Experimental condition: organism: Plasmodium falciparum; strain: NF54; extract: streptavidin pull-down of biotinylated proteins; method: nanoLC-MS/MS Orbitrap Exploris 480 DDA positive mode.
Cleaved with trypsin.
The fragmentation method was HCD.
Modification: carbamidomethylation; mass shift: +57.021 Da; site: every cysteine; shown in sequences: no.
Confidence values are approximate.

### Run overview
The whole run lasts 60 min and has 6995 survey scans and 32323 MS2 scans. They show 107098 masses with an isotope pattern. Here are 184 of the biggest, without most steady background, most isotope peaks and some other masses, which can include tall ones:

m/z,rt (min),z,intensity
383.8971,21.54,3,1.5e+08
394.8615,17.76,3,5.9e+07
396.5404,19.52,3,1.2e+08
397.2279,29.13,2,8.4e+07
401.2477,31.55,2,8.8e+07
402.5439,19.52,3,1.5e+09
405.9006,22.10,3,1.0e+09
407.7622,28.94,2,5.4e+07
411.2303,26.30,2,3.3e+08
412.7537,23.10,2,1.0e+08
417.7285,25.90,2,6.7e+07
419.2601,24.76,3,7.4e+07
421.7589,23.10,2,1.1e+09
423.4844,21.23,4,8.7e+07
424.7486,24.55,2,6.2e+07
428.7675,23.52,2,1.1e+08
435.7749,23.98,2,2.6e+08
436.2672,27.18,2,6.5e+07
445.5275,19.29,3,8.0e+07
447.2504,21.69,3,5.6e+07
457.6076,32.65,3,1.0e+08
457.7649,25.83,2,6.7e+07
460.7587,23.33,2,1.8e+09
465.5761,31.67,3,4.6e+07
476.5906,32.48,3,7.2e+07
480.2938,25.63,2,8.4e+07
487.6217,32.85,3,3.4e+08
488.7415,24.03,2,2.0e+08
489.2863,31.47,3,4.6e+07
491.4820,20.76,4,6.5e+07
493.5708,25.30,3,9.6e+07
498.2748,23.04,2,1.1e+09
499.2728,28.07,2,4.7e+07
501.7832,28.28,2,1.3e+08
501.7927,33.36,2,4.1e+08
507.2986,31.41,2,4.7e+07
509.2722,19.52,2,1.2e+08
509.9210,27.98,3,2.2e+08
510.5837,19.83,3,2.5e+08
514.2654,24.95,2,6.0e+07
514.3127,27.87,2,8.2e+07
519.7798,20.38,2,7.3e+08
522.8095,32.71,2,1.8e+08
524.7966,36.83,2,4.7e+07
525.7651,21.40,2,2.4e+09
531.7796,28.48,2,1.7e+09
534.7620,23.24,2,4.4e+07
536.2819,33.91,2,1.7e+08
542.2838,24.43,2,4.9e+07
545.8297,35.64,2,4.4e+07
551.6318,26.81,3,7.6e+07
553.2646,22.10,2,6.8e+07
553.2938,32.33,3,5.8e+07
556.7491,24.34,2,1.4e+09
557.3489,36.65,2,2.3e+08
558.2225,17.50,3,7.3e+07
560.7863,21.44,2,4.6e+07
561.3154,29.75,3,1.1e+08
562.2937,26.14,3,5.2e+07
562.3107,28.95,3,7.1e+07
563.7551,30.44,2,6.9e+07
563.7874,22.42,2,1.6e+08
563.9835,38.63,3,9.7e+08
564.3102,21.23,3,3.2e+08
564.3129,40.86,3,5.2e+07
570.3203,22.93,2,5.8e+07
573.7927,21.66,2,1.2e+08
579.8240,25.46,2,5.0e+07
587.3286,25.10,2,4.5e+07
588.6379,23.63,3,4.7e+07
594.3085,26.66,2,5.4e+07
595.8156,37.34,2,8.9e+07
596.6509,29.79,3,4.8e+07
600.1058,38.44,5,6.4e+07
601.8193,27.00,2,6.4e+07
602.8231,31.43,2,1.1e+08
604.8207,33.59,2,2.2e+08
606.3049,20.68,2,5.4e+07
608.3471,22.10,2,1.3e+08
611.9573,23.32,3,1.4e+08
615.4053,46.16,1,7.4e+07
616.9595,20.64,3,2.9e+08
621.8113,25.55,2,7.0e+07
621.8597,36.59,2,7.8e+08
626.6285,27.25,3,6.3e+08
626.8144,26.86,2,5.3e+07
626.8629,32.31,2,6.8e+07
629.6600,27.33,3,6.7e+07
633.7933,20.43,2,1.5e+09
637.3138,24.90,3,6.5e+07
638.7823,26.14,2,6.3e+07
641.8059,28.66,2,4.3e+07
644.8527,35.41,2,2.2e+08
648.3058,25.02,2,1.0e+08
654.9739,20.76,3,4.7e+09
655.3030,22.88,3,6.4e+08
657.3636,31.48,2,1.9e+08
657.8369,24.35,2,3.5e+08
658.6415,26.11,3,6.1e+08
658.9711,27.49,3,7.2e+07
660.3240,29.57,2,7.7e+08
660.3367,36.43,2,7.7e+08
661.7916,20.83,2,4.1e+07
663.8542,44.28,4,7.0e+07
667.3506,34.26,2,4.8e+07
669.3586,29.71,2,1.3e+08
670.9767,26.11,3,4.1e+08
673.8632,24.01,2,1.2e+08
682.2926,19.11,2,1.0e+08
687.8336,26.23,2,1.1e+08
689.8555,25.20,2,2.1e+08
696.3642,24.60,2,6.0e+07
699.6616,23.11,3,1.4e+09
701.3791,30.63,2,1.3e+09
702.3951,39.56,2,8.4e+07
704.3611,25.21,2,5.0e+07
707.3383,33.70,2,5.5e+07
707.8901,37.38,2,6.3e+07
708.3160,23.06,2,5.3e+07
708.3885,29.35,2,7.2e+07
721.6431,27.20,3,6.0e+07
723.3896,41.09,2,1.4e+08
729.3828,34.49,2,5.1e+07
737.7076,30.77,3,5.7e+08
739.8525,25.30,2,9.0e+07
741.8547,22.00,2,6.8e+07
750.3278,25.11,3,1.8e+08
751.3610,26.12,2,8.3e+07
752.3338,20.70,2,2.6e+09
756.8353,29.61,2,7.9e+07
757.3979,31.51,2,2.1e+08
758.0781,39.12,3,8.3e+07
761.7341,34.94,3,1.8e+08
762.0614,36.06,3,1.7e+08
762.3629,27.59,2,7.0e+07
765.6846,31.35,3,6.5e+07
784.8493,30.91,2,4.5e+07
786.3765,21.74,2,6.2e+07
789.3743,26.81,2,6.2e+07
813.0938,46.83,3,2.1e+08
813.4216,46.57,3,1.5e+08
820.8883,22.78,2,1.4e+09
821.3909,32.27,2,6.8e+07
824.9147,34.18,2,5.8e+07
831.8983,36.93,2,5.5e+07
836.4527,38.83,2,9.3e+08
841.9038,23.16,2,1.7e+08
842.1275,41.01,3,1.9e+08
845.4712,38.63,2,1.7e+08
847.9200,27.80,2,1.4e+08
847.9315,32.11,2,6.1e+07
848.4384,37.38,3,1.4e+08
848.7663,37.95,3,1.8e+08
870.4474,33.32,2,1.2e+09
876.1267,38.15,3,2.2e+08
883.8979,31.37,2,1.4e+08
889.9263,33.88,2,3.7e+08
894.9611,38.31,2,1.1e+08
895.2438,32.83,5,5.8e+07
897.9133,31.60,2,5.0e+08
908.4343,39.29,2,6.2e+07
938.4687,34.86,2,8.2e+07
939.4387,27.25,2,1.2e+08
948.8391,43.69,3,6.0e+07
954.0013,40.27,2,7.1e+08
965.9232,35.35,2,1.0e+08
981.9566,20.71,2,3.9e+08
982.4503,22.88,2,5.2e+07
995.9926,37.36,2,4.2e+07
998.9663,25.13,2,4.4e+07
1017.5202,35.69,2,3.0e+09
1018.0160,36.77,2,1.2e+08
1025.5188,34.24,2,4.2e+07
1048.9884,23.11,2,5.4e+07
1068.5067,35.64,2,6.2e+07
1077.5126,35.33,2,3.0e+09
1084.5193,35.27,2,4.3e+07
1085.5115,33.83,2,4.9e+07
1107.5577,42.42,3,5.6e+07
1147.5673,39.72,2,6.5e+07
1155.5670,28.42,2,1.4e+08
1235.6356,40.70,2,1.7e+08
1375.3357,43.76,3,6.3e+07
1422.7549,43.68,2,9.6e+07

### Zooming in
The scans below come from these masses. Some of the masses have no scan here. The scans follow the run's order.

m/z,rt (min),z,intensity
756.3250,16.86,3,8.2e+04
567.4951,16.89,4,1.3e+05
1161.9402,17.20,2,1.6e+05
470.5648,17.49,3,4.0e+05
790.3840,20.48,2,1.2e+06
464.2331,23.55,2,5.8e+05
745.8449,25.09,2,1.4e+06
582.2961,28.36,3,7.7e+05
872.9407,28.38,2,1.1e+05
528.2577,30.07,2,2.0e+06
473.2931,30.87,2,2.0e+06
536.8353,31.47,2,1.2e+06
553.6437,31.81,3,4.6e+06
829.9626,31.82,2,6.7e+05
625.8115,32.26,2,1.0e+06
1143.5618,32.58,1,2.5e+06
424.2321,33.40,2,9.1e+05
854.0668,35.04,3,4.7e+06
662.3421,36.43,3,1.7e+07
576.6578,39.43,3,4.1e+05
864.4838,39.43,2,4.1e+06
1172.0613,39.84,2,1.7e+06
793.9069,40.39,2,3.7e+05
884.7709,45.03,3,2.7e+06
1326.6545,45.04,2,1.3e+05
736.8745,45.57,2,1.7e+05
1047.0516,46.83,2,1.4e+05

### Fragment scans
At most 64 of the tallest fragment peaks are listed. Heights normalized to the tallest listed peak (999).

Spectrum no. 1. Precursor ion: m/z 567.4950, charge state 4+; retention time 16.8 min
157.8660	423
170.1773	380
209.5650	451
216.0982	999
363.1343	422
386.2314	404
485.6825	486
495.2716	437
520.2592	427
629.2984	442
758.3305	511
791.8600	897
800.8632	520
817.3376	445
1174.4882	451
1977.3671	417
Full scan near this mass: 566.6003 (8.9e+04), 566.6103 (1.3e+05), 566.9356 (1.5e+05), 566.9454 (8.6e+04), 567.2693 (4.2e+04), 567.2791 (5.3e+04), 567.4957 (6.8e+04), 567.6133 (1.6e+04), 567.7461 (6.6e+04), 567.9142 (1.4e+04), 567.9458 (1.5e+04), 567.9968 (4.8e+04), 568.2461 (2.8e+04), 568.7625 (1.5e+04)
Candidates, best first:
  NETNKDDIYGMNNEDEHTK | 0.60
  something else | 0.40
Matched peaks: [(629.2984, "y5"), (758.3305, "y6"), (1174.4882, "y10"), (817.3376, "b7"), (216.0982, "a2")]

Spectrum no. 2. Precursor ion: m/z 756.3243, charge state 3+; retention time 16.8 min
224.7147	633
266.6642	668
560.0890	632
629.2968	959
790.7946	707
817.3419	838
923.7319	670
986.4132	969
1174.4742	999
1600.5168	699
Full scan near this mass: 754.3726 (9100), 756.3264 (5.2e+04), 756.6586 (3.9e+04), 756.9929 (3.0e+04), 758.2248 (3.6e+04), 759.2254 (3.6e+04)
Candidates, best first:
  NETNKDDIYGMNNEDEHTK | 0.60
  something else | 0.40
Matched peaks: [(629.2968, "y5"), (986.4132, "y8"), (1174.4742, "y10"), (817.3419, "b7")]

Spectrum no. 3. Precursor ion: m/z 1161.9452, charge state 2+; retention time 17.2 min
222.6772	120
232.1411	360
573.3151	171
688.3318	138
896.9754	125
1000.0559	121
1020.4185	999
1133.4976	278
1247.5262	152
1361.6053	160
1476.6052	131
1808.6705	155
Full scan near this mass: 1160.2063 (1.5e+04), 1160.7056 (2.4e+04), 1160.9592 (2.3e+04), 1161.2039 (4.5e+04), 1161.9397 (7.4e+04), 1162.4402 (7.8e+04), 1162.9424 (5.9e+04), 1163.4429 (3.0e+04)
Candidates, best first:
  GDNNNGCDDNNIGCDDNNIGR | 0.90
Matched peaks: [(232.1411, "y2"), (573.3151, "y5"), (688.3318, "y6"), (1020.4185, "y9"), (1133.4976, "y10"), (1247.5262, "y11"), (1361.6053, "y12"), (1476.6052, "y13"), (1808.6705, "y16")]

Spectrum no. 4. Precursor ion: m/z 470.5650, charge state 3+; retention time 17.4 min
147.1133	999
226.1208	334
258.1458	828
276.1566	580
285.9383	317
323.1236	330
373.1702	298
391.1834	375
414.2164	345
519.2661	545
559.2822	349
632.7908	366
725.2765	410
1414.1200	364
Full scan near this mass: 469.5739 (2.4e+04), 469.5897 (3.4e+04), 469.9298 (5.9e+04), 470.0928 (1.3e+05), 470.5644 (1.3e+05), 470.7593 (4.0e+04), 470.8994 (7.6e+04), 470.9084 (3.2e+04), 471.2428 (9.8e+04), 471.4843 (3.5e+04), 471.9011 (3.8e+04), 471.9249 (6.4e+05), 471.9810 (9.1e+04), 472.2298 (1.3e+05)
Candidates, best first:
  KEDFEELKDEK | 0.99
Matched peaks: [(147.1133, "y1"), (276.1566, "y2"), (391.1834, "y3"), (519.2661, "y8^2+"), (258.1458, "b2"), (373.1702, "b3"), (632.7908, "y10-NH3^2+")]

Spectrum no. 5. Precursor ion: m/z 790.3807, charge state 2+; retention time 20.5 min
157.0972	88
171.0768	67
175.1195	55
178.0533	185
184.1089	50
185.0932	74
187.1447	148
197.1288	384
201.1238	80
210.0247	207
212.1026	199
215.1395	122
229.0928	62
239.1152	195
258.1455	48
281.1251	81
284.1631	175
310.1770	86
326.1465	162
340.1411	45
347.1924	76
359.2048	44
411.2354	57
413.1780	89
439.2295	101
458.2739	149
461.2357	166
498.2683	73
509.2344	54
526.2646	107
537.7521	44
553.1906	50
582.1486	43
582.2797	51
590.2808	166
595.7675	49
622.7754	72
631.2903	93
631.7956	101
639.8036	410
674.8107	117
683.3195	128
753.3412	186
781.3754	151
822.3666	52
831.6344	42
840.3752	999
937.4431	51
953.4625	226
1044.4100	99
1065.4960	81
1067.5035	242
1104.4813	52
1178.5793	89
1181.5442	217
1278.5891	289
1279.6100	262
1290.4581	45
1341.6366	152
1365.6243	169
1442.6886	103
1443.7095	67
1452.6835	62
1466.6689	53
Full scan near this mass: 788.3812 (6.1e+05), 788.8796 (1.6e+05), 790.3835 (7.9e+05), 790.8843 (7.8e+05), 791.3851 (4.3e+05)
Candidates, best first:
  ITSPNNISYENAEK | 0.90
Matched peaks: [(347.1924, "y3"), (461.2357, "y4"), (590.2808, "y5"), (753.3412, "y6"), (840.3752, "y7"), (953.4625, "y8"), (1067.5035, "y9"), (1181.5442, "y10"), (1278.5891, "y11"), (639.8036, "y11^2+"), (1365.6243, "y12"), (683.3195, "y12^2+"), (1466.6689, "y13"), (215.1395, "b2"), (258.1455, "y2-H2O"), (822.3666, "y7-H2O"), (631.2903, "y11-NH3^2+"), (674.8107, "y12-NH3^2+"), (197.1288, "b2-H2O"), (284.1631, "b3-H2O"), (187.1447, "a2"), (781.3754, "precursor-H2O^2+"), (157.0972, "int SP-CO"), (184.1089, "int PN-CO"), (185.0932, "int SP"), (201.1238, "int IS"), (212.1026, "int PN"), (229.0928, "int NN"), (326.1465, "int PNN"), (413.1780, "int SPNN"), (439.2295, "int PNNI"), (526.2646, "int PNNIS"), (631.7956, "y11-NH3^2+ isotope")]

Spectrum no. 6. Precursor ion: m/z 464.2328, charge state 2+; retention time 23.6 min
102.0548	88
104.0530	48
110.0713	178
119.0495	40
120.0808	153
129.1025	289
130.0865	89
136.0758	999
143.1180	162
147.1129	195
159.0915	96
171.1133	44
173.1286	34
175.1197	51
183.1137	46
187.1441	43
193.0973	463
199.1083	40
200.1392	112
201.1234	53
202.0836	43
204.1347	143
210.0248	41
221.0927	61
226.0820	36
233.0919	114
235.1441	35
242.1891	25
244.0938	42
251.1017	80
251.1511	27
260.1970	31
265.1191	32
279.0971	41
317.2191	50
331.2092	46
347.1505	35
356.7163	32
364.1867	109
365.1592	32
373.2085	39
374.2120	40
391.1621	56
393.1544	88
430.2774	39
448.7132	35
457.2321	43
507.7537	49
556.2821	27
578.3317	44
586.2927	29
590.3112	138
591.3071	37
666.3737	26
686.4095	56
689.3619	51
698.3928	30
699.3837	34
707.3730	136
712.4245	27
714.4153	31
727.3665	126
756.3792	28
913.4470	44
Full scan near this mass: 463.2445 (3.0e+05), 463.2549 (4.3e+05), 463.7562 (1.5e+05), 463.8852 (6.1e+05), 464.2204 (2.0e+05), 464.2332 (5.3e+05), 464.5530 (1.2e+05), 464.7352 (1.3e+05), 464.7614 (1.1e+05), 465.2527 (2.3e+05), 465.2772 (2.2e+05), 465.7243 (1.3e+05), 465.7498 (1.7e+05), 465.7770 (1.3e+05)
Candidates, best first:
  GYENFIGK | 0.85
  something else | 0.15
Matched peaks: [(147.1129, "y1"), (204.1347, "y2"), (317.2191, "y3"), (578.3317, "y5"), (707.3730, "y6"), (221.0927, "b2"), (129.1025, "y1-H2O"), (130.0865, "y1-NH3"), (689.3619, "y6-H2O"), (193.0973, "a2"), (143.1180, "int IG-CO"), (171.1133, "int IG"), (226.0820, "int EN-H2O"), (244.0938, "int EN"), (391.1621, "int ENF"), (102.0548, "Imm-E"), (120.0808, "Imm-F"), (136.0758, "Imm-Y")]
Another precursor seems to contribute: YDPTWHCVVGR (3+), giving y1 175.1197, b2 279.0971, y3 331.2092, y4 430.2774, y5 590.3112, y6 727.3665, y7 913.4470

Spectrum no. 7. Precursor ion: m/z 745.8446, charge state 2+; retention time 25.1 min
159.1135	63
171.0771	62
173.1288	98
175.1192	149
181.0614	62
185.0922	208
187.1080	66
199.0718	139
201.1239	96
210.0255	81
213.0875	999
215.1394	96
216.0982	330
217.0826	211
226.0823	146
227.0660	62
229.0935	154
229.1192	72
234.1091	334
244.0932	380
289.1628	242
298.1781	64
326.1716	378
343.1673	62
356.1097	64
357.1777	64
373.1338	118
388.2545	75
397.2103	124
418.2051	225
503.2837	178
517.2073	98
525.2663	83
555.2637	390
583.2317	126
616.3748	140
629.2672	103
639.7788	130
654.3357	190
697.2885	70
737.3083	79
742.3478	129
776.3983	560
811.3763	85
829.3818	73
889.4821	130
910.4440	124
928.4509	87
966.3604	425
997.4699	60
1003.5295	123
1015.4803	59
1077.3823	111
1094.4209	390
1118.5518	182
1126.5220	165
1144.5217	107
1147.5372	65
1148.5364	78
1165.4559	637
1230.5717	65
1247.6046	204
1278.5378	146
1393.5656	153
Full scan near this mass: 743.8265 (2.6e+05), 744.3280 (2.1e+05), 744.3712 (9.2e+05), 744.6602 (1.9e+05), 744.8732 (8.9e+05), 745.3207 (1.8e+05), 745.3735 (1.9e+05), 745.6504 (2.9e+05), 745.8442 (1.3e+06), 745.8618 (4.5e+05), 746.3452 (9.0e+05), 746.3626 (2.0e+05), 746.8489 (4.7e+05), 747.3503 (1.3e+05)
Candidates, best first:
  NEEDNICIDQIK | 0.99
Matched peaks: [(388.2545, "y3"), (503.2837, "y4"), (616.3748, "y5"), (776.3983, "y6"), (889.4821, "y7"), (1003.5295, "y8"), (1118.5518, "y9"), (1247.6046, "y10"), (244.0932, "b2"), (373.1338, "b3"), (1230.5717, "y10-NH3"), (226.0823, "b2-H2O"), (227.0660, "b2-NH3"), (356.1097, "b3-NH3"), (697.2885, "b6-H2O"), (216.0982, "a2"), (357.1777, "int IDQ"), (517.2073, "int CIDQ")]

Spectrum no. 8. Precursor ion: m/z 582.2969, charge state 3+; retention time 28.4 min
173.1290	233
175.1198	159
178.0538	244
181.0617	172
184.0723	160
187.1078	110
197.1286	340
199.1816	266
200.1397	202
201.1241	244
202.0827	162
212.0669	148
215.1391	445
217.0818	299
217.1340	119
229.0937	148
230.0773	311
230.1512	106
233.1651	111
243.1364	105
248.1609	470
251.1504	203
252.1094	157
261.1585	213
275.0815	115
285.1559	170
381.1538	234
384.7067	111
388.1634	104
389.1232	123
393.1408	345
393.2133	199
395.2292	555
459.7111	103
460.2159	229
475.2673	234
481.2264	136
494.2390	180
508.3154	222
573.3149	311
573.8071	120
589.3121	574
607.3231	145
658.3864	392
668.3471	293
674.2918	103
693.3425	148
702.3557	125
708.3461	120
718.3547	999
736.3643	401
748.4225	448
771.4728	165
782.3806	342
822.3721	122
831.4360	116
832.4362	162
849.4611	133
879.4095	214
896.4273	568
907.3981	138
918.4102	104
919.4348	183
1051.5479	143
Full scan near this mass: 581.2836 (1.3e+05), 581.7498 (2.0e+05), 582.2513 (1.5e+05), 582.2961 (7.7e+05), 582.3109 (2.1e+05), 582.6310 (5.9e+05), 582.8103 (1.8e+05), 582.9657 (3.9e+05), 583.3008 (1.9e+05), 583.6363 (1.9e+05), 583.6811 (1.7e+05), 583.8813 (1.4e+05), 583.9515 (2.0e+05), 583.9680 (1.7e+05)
Candidates, best first:
  ELIHNEINNCLFTK | 0.99
Matched peaks: [(248.1609, "y2"), (395.2292, "y3"), (508.3154, "y4"), (668.3471, "y5"), (782.3806, "y6"), (896.4273, "y7"), (243.1364, "b2"), (607.3231, "b5"), (736.3643, "b6"), (849.4611, "b7"), (230.1512, "y2-H2O"), (879.4095, "y7-NH3"), (475.2673, "b4-H2O"), (589.3121, "b5-H2O"), (718.3547, "b6-H2O"), (831.4360, "b7-H2O"), (832.4362, "b7-NH3"), (215.1391, "a2"), (229.0937, "int NN"), (233.1651, "int LF-CO"), (251.1504, "int IH"), (252.1094, "int HN"), (261.1585, "int LF"), (275.0815, "int NC"), (381.1538, "int HNE"), (388.1634, "int NCL"), (389.1232, "int NNC"), (494.2390, "int IHNE")]

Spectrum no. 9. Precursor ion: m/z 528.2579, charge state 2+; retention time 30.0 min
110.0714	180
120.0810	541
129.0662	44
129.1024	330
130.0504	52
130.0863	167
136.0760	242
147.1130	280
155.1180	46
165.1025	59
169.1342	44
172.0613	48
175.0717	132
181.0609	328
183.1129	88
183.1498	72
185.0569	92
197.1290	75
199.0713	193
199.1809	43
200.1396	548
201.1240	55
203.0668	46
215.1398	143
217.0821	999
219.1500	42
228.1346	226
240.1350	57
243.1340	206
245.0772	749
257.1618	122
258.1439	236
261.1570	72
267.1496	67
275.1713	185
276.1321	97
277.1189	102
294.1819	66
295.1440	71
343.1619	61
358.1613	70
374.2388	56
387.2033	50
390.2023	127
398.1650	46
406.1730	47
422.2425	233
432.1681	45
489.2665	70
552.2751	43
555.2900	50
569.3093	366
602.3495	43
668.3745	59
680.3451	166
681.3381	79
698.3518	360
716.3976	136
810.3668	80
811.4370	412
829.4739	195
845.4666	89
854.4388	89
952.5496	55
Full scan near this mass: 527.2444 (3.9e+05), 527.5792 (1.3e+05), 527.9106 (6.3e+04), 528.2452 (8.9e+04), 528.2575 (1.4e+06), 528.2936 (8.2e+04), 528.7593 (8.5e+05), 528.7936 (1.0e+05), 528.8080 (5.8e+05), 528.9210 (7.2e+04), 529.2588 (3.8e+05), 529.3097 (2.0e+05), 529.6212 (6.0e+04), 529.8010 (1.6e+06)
Candidates, best first:
  DELEFFQK | 0.99
Matched peaks: [(147.1130, "y1"), (275.1713, "y2"), (422.2425, "y3"), (569.3093, "y4"), (698.3518, "y5"), (811.4370, "y6"), (245.0772, "b2"), (358.1613, "b3"), (129.1024, "y1-H2O"), (130.0863, "y1-NH3"), (257.1618, "y2-H2O"), (258.1439, "y2-NH3"), (680.3451, "y5-H2O"), (217.0821, "a2"), (215.1398, "int EL-CO"), (243.1340, "int EL"), (267.1496, "int FF-CO"), (276.1321, "int FQ"), (277.1189, "int EF"), (295.1440, "int FF"), (390.2023, "int LEF"), (120.0810, "Imm-F")]

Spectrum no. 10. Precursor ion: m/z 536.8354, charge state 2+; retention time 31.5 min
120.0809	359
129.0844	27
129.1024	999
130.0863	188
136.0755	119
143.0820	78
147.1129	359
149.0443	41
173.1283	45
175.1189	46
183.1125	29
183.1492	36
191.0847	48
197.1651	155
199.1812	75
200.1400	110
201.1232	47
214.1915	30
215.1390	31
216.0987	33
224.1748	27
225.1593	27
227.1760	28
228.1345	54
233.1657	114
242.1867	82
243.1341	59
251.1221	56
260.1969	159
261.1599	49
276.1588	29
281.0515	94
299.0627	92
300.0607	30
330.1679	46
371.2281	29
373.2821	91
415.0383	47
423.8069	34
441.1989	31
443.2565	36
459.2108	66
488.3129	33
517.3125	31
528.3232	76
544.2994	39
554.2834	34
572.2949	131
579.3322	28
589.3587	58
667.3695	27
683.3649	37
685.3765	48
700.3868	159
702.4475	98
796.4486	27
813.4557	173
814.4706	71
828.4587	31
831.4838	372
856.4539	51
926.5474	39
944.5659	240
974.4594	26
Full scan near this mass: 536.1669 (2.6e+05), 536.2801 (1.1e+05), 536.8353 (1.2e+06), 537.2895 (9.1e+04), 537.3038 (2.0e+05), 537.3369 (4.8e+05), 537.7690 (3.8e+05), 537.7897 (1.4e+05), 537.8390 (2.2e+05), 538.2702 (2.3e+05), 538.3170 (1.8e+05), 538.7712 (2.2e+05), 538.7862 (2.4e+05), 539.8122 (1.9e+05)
Candidates, best first:
  KIELTDILK | 0.99
Matched peaks: [(147.1129, "y1"), (260.1969, "y2"), (373.2821, "y3"), (488.3129, "y4"), (589.3587, "y5"), (702.4475, "y6"), (831.4838, "y7"), (944.5659, "y8"), (242.1867, "b2"), (371.2281, "b3"), (700.3868, "b6"), (926.5474, "b8"), (129.1024, "y1-H2O"), (130.0863, "y1-NH3"), (224.1748, "b2-H2O"), (225.1593, "b2-NH3"), (683.3649, "b6-NH3"), (796.4486, "b7-NH3"), (214.1915, "a2"), (528.3232, "precursor-NH3^2+"), (330.1679, "int LTD"), (459.2108, "int ELTD")]

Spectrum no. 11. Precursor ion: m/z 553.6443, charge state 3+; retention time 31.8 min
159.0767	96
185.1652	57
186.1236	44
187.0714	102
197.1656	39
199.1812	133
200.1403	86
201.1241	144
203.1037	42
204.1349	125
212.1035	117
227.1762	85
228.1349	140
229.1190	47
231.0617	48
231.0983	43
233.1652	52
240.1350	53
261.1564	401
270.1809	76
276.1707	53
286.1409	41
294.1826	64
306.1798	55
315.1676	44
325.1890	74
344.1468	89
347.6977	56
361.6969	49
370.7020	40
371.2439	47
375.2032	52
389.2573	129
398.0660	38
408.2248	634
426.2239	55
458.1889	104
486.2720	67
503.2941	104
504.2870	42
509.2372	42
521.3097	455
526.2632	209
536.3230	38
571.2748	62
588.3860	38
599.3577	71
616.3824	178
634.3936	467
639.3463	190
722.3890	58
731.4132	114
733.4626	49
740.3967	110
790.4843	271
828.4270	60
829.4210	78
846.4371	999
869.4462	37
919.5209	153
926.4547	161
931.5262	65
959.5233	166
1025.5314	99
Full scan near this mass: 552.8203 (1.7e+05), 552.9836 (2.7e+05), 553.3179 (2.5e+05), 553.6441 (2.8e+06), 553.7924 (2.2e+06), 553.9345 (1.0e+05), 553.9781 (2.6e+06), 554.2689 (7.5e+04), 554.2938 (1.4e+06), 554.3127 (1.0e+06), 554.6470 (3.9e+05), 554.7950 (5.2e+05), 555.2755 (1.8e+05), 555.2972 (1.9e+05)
Candidates, best first:
  GEKPNLTEGVIIFGGK | 0.99
Matched peaks: [(204.1349, "y2"), (261.1564, "y3"), (408.2248, "y4"), (521.3097, "y5"), (634.3936, "y6"), (733.4626, "y7"), (790.4843, "y8"), (919.5209, "y9"), (187.0714, "b2"), (315.1676, "b3"), (526.2632, "b5"), (639.3463, "b6"), (740.3967, "b7"), (370.7020, "b7^2+"), (869.4462, "b8"), (926.4547, "b9"), (1025.5314, "b10"), (186.1236, "y2-H2O"), (504.2870, "y5-NH3"), (509.2372, "b5-NH3"), (722.3890, "b7-H2O"), (361.6969, "b7-H2O^2+"), (159.0767, "a2"), (199.1812, "int II-CO"), (200.1403, "int NL-CO"), (203.1037, "int TE-CO"), (212.1035, "int PN"), (227.1762, "int II"), (228.1349, "int NL"), (231.0983, "int TE"), (270.1809, "int GVI"), (286.1409, "int EGV"), (325.1890, "int PNL"), (375.2032, "int IFGG")]
Another precursor seems to contribute: KFLNIDDIE (2+), giving b2 276.1707, b3 389.2573, b5 616.3824, b6 731.4132, b7 846.4371, b8 959.5233

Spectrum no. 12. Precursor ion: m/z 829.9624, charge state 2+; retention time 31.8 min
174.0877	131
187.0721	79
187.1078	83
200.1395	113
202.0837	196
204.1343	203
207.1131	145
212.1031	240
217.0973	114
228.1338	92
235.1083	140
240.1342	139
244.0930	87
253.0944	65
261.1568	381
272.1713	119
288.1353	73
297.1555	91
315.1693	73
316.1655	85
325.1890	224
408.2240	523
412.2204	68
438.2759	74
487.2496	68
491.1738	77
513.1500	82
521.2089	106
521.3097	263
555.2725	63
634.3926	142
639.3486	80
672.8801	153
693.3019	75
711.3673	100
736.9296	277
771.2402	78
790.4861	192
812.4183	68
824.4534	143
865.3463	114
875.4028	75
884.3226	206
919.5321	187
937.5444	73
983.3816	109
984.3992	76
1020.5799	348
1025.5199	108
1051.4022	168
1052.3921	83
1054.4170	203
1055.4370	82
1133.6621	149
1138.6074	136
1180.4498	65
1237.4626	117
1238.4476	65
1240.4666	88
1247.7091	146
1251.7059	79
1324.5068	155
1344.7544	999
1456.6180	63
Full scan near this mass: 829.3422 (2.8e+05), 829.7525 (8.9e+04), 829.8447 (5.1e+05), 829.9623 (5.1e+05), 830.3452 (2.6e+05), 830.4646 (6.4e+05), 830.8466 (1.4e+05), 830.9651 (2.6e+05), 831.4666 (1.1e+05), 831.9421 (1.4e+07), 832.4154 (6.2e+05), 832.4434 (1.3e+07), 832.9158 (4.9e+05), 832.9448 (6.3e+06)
Same neutral mass as scan 11, in a different charge state and at about the same time. Recurring here: scan 11's b10, y2, y3, y4, y5, y6, y8 and y9.
Candidates, best first:
  GEKPNLTEGVIIFGGK | 0.99
Matched peaks: [(204.1343, "y2"), (261.1568, "y3"), (408.2240, "y4"), (521.3097, "y5"), (634.3926, "y6"), (790.4861, "y8"), (919.5321, "y9"), (1020.5799, "y10"), (1133.6621, "y11"), (1247.7091, "y12"), (1344.7544, "y13"), (672.8801, "y13^2+"), (736.9296, "y14^2+"), (187.0721, "b2"), (315.1693, "b3"), (412.2204, "b4"), (639.3486, "b6"), (1025.5199, "b10"), (1138.6074, "b11"), (1251.7059, "b12"), (187.1078, "y2-NH3"), (297.1555, "b3-H2O"), (200.1395, "int NL-CO"), (212.1031, "int PN"), (228.1338, "int NL"), (325.1890, "int PNL")]

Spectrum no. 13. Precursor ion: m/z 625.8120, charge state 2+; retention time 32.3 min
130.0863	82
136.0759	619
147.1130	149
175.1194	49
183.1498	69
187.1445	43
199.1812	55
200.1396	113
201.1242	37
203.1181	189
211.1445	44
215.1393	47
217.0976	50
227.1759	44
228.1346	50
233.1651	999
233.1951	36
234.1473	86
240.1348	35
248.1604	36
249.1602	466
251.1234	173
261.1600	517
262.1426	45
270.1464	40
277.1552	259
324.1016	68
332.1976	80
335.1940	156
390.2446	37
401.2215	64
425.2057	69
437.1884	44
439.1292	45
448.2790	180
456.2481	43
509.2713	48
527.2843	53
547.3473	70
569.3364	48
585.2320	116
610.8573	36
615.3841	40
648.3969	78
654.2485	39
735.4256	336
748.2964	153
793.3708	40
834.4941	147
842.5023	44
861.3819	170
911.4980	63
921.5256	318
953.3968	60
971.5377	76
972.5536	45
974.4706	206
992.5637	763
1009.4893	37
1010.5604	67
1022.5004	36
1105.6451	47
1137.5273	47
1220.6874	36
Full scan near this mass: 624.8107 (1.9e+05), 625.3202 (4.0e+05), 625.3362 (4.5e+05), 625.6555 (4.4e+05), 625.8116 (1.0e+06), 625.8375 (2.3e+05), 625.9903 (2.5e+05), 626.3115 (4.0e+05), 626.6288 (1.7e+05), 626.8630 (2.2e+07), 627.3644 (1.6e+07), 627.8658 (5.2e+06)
Candidates, best first:
  LYLLYCYDK | 0.99
Matched peaks: [(147.1130, "y1"), (262.1426, "y2"), (425.2057, "y3"), (585.2320, "y4"), (748.2964, "y5"), (861.3819, "y6"), (974.4706, "y7"), (1137.5273, "y8"), (277.1552, "b2"), (390.2446, "b3"), (130.0863, "y1-NH3"), (249.1602, "a2"), (437.1884, "int LYC"), (439.1292, "int CYD"), (136.0759, "Imm-Y")]

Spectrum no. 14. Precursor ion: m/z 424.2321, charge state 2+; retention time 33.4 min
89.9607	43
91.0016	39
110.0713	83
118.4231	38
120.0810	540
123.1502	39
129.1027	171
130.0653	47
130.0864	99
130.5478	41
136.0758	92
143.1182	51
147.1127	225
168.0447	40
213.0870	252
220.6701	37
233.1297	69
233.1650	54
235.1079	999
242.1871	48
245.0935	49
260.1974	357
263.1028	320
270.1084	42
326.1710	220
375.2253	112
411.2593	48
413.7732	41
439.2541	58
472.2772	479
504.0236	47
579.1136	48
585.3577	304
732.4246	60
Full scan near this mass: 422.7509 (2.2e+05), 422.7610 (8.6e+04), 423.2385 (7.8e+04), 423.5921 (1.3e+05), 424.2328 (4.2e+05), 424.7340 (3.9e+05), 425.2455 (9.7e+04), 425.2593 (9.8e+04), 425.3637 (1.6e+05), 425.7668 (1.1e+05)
Candidates, best first:
  DFIPVEK | 0.50
  DFLPVEK | 0.50
I/L variants: identical fragment masses.
Matched peaks for the leading candidate: [(147.1127, "y1"), (375.2253, "y3"), (472.2772, "y4"), (585.3577, "y5"), (732.4246, "y6"), (263.1028, "b2"), (129.1027, "y1-H2O"), (130.0864, "y1-NH3"), (245.0935, "b2-H2O"), (235.1079, "a2"), (326.1710, "int PVE"), (439.2541, "int IPVE"), (120.0810, "Imm-F")]

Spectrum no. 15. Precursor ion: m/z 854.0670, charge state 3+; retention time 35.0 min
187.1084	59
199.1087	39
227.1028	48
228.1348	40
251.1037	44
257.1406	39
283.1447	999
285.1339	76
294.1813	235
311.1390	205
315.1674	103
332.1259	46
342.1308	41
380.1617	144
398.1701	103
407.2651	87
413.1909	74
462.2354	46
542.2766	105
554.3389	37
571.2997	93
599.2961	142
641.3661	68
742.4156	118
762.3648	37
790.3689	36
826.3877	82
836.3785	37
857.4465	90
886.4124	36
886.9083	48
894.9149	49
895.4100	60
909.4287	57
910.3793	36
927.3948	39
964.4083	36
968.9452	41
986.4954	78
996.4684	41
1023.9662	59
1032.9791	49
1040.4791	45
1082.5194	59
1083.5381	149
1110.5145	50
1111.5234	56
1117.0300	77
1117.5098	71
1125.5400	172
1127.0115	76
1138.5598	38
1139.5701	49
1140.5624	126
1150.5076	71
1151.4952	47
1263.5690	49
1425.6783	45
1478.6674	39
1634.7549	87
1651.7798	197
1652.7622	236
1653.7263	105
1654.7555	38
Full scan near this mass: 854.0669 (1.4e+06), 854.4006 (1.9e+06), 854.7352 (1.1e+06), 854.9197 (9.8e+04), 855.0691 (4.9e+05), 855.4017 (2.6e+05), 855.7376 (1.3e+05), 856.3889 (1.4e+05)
Candidates, best first:
  FYSVQFHPEGNNGPEDTSFLFK | 0.99
Matched peaks: [(294.1813, "y2"), (407.2651, "y3"), (554.3389, "y4"), (641.3661, "y5"), (742.4156, "y6"), (857.4465, "y7"), (986.4954, "y8"), (1083.5381, "y9"), (542.2766, "y9^2+"), (1140.5624, "y10"), (1425.6783, "y13"), (1651.7798, "y15"), (826.3877, "y15^2+"), (894.9149, "y16^2+"), (1125.5400, "y20^2+"), (311.1390, "b2"), (398.1701, "b3"), (909.4287, "b7"), (1634.7549, "y15-NH3"), (886.4124, "y16-NH3^2+"), (1023.9662, "y18-NH3^2+"), (1117.0300, "y20-NH3^2+"), (380.1617, "b3-H2O"), (1117.5098, "b9-H2O"), (283.1447, "a2"), (187.1084, "int SV"), (199.1087, "int PE-CO"), (227.1028, "int PE"), (228.1348, "int VQ"), (251.1037, "int YS"), (257.1406, "int FH-CO"), (285.1339, "int FH"), (315.1674, "int SVQ"), (342.1308, "int PED"), (462.2354, "int SVQF"), (886.9083, "y16-NH3^2+ isotope"), (895.4100, "y16^2+ isotope")]

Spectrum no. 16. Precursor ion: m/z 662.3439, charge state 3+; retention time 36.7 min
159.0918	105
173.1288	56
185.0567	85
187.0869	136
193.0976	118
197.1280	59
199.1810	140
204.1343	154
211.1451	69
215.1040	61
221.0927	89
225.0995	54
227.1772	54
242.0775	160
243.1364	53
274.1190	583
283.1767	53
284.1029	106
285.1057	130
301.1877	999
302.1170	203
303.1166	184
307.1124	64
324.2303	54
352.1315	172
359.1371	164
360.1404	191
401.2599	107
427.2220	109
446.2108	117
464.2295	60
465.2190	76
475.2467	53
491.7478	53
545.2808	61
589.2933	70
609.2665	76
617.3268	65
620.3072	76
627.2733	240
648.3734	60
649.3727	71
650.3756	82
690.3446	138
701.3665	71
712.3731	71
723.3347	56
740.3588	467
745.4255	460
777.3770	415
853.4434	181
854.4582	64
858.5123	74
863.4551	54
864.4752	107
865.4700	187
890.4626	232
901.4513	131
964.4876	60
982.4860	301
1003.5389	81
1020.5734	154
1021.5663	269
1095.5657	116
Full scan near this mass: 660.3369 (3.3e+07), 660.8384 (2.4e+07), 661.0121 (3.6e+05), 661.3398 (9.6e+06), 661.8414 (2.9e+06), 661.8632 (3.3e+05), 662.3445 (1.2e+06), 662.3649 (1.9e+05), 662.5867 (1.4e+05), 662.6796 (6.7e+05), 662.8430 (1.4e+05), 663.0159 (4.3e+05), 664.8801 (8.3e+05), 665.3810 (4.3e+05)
Candidates, best first:
  HSISSDLIELISTNEQAK | 0.99
Matched peaks: [(475.2467, "y4"), (589.2933, "y5"), (690.3446, "y6"), (777.3770, "y7"), (890.4626, "y8"), (1003.5389, "y9"), (225.0995, "b2"), (627.2733, "b6"), (740.3588, "b7"), (853.4434, "b8"), (427.2220, "b8^2+"), (982.4860, "b9"), (491.7478, "b9^2+"), (1095.5657, "b10"), (609.2665, "b6-H2O"), (964.4876, "b9-H2O")]

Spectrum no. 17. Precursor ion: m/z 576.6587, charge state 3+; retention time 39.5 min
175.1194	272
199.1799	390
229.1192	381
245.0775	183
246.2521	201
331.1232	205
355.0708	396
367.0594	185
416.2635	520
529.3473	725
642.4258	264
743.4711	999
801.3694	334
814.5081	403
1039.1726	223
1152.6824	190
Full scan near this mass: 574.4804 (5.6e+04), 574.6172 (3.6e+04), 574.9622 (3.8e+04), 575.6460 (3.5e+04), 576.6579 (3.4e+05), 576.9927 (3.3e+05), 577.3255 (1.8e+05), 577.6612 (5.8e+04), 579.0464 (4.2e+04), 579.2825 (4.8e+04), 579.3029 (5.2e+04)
Candidates, best first:
  LDEISENLATIIIQR | 0.99
Matched peaks: [(175.1194, "y1"), (416.2635, "y3"), (529.3473, "y4"), (642.4258, "y5"), (743.4711, "y6"), (814.5081, "y7"), (229.1192, "b2"), (801.3694, "b7"), (1152.6824, "y10-H2O"), (245.0775, "int DE"), (331.1232, "int SEN")]

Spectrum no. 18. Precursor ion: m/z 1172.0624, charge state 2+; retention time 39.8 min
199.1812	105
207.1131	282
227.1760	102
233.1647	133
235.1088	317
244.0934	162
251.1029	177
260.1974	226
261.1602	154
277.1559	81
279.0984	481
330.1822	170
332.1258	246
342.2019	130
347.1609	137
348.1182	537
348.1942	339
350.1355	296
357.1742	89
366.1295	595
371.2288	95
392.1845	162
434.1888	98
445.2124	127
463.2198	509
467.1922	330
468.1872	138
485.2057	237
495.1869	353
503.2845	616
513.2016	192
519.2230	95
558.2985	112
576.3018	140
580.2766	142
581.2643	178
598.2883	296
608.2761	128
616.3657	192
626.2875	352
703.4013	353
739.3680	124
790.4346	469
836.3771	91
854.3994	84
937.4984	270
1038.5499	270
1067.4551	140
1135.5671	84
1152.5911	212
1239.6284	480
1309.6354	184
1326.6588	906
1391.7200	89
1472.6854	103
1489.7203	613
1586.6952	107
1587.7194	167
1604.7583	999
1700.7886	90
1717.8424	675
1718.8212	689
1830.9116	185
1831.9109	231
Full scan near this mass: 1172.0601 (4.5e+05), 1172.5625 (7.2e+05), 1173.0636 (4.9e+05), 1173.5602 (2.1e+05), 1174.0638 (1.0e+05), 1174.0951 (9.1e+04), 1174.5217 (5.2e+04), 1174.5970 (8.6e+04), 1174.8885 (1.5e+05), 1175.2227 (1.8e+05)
Candidates, best first:
  YDSFLLDYSSNTFSSINEIK | 0.99
Matched peaks: [(260.1974, "y2"), (503.2845, "y4"), (616.3657, "y5"), (703.4013, "y6"), (790.4346, "y7"), (937.4984, "y8"), (1038.5499, "y9"), (1152.5911, "y10"), (1239.6284, "y11"), (1326.6588, "y12"), (1489.7203, "y13"), (1604.7583, "y14"), (1717.8424, "y15"), (1830.9116, "y16"), (279.0984, "b2"), (366.1295, "b3"), (513.2016, "b4"), (626.2875, "b5"), (739.3680, "b6"), (854.3994, "b7"), (371.2288, "y3-H2O"), (1135.5671, "y10-NH3"), (1309.6354, "y12-NH3"), (1472.6854, "y13-NH3"), (1587.7194, "y14-NH3"), (1700.7886, "y15-NH3"), (348.1182, "b3-H2O"), (495.1869, "b4-H2O"), (608.2761, "b5-H2O"), (836.3771, "b7-H2O"), (251.1029, "a2"), (485.2057, "a4"), (598.2883, "a5"), (199.1812, "int LL-CO"), (207.1131, "int SF-CO"), (227.1760, "int LL"), (233.1647, "int FL-CO"), (235.1088, "int SF"), (244.0934, "int NE"), (261.1602, "int FL"), (330.1822, "int SFL-H2O"), (332.1258, "int DSF-H2O"), (342.2019, "int LLD"), (348.1942, "int SFL"), (350.1355, "int DSF"), (392.1845, "int LDY"), (463.2198, "int DSFL"), (1831.9109, "y16 isotope")]

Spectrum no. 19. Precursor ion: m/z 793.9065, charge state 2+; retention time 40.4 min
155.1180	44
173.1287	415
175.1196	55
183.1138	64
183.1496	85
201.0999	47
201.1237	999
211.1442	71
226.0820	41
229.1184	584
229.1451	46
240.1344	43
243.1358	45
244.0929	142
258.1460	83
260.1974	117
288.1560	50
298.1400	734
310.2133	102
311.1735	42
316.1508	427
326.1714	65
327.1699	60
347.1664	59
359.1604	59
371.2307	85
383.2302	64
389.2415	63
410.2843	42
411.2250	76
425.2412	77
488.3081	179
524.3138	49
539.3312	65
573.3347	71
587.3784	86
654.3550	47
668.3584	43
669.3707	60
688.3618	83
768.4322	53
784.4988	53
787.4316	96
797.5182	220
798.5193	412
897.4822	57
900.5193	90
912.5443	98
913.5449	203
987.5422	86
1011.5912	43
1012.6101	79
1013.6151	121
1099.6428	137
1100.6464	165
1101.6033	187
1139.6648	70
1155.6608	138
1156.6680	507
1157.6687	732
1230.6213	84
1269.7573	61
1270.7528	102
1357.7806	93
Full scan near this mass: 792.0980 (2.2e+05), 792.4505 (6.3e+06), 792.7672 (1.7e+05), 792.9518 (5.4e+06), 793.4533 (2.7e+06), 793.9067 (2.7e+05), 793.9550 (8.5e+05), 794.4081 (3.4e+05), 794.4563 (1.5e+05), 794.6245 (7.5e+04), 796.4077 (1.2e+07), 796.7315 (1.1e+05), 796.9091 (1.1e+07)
Candidates, best first:
  ENLENSLVDLLGDR | 0.90
Matched peaks: [(175.1196, "y1"), (347.1664, "y3"), (573.3347, "y5"), (688.3618, "y6"), (787.4316, "y7"), (900.5193, "y8"), (987.5422, "y9"), (1101.6033, "y10"), (1230.6213, "y11"), (244.0929, "b2"), (226.0820, "b2-H2O")]

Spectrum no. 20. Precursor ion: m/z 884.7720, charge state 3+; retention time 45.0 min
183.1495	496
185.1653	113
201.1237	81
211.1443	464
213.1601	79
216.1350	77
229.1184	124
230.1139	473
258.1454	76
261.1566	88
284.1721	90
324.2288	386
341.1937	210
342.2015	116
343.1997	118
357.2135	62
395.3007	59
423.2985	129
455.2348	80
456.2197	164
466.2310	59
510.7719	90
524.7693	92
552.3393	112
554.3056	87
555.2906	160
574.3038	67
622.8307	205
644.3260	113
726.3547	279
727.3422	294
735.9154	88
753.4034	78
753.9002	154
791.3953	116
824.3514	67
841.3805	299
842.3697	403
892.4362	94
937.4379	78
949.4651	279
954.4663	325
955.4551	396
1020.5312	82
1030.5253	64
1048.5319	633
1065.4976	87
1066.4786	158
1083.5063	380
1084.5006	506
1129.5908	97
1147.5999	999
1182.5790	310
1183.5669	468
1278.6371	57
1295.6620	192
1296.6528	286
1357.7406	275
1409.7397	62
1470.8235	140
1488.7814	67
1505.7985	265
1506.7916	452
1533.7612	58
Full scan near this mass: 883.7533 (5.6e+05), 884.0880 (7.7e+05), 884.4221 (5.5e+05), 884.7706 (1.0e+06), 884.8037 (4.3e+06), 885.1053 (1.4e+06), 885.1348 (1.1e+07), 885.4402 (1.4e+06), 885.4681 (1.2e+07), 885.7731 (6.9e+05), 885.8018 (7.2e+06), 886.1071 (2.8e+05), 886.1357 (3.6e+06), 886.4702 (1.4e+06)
Candidates, best first:
  TQIIDYDGNVIEDLKEWMIDNK | 0.60
  something else | 0.40
Matched peaks: [(261.1566, "y2"), (1533.7612, "y12"), (230.1139, "b2"), (343.1997, "b3")]
Another precursor seems to contribute: SKGEELFTGVVPILVELDGDVNGHK (3+), giving b2 216.1350, y2 284.1721, y3 341.1937, y4 455.2348, y5 554.3056, b6 644.3260, y7 726.3547, b7 791.3953, y8 841.3805, b8 892.4362, b9 949.4651, y9 954.4663, b10 1048.5319, y10 1083.5063, b11 1147.5999, y11 1182.5790, y12 1295.6620, b13 1357.7406, b14 1470.8235, y14 1505.7985

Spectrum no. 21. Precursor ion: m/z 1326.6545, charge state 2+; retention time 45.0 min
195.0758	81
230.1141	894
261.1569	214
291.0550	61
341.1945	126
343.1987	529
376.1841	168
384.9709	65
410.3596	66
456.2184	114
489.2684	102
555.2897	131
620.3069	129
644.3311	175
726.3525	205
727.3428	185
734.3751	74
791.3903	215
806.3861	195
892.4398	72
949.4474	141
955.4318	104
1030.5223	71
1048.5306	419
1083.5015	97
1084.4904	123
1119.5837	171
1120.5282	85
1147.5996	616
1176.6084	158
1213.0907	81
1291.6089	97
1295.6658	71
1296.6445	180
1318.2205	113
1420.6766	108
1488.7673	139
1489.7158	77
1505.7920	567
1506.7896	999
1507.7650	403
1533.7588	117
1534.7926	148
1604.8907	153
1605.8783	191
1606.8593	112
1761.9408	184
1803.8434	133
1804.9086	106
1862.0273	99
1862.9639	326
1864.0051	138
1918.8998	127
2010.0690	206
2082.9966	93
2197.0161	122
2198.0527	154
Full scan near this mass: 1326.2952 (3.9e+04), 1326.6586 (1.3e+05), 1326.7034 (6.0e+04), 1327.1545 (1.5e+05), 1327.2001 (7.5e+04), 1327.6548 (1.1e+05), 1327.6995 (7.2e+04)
Candidates, best first:
  TQIIDYDGNVIEDLKEWMIDNK | 0.99
Matched peaks: [(261.1569, "y2"), (376.1841, "y3"), (489.2684, "y4"), (620.3069, "y5"), (806.3861, "y6"), (1176.6084, "y9"), (1420.6766, "y11"), (1533.7588, "y12"), (1918.8998, "y16"), (2197.0161, "y18"), (230.1141, "b2"), (343.1987, "b3"), (734.3751, "b6")]

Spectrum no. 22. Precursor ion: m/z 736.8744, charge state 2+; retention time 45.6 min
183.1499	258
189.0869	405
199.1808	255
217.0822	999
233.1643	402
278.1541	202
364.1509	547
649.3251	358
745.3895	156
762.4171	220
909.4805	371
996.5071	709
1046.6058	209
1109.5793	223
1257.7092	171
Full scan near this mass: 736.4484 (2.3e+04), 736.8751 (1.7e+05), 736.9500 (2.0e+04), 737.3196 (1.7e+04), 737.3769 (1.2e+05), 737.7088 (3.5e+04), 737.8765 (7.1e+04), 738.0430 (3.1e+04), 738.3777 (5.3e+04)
Candidates, best first:
  SEFLSFLIEEMK | 0.99
Matched peaks: [(278.1541, "y2"), (649.3251, "y5"), (762.4171, "y6"), (909.4805, "y7"), (996.5071, "y8"), (1109.5793, "y9"), (217.0822, "b2"), (364.1509, "b3"), (745.3895, "y6-NH3"), (189.0869, "a2")]

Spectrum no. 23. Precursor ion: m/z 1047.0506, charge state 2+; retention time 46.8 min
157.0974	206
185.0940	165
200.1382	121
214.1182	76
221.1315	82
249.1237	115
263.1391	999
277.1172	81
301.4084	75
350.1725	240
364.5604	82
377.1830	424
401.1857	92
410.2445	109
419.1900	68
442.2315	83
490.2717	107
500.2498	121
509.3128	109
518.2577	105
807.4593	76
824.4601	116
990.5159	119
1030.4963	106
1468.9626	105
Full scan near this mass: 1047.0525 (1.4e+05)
Candidates, best first: unidentified

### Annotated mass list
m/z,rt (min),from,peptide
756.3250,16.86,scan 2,NETNKDDIYGMNNEDEHTK (uncertain)
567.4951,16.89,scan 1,NETNKDDIYGMNNEDEHTK (uncertain)
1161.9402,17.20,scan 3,GDNNNGCDDNNIGCDDNNIGR
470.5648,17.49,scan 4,KEDFEELKDEK
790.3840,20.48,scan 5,ITSPNNISYENAEK
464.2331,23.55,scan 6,GYENFIGK
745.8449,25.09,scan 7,NEEDNICIDQIK
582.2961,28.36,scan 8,ELIHNEINNCLFTK
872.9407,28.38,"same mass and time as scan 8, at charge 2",ELIHNEINNCLFTK
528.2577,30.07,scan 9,DELEFFQK
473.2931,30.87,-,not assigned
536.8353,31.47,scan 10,KIELTDILK
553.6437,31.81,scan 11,GEKPNLTEGVIIFGGK
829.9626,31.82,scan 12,GEKPNLTEGVIIFGGK
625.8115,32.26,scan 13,LYLLYCYDK
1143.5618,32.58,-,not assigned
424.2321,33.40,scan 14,DFIPVEK (I or L uncertain)
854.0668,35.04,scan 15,FYSVQFHPEGNNGPEDTSFLFK
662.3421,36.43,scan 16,HSISSDLIELISTNEQAK
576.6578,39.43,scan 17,LDEISENLATIIIQR
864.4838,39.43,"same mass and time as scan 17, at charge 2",LDEISENLATIIIQR
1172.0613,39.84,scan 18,YDSFLLDYSSNTFSSINEIK
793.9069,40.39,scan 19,ENLENSLVDLLGDR
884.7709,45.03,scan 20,TQIIDYDGNVIEDLKEWMIDNK (uncertain)
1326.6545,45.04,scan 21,TQIIDYDGNVIEDLKEWMIDNK
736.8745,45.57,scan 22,SEFLSFLIEEMK
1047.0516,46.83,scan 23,not assigned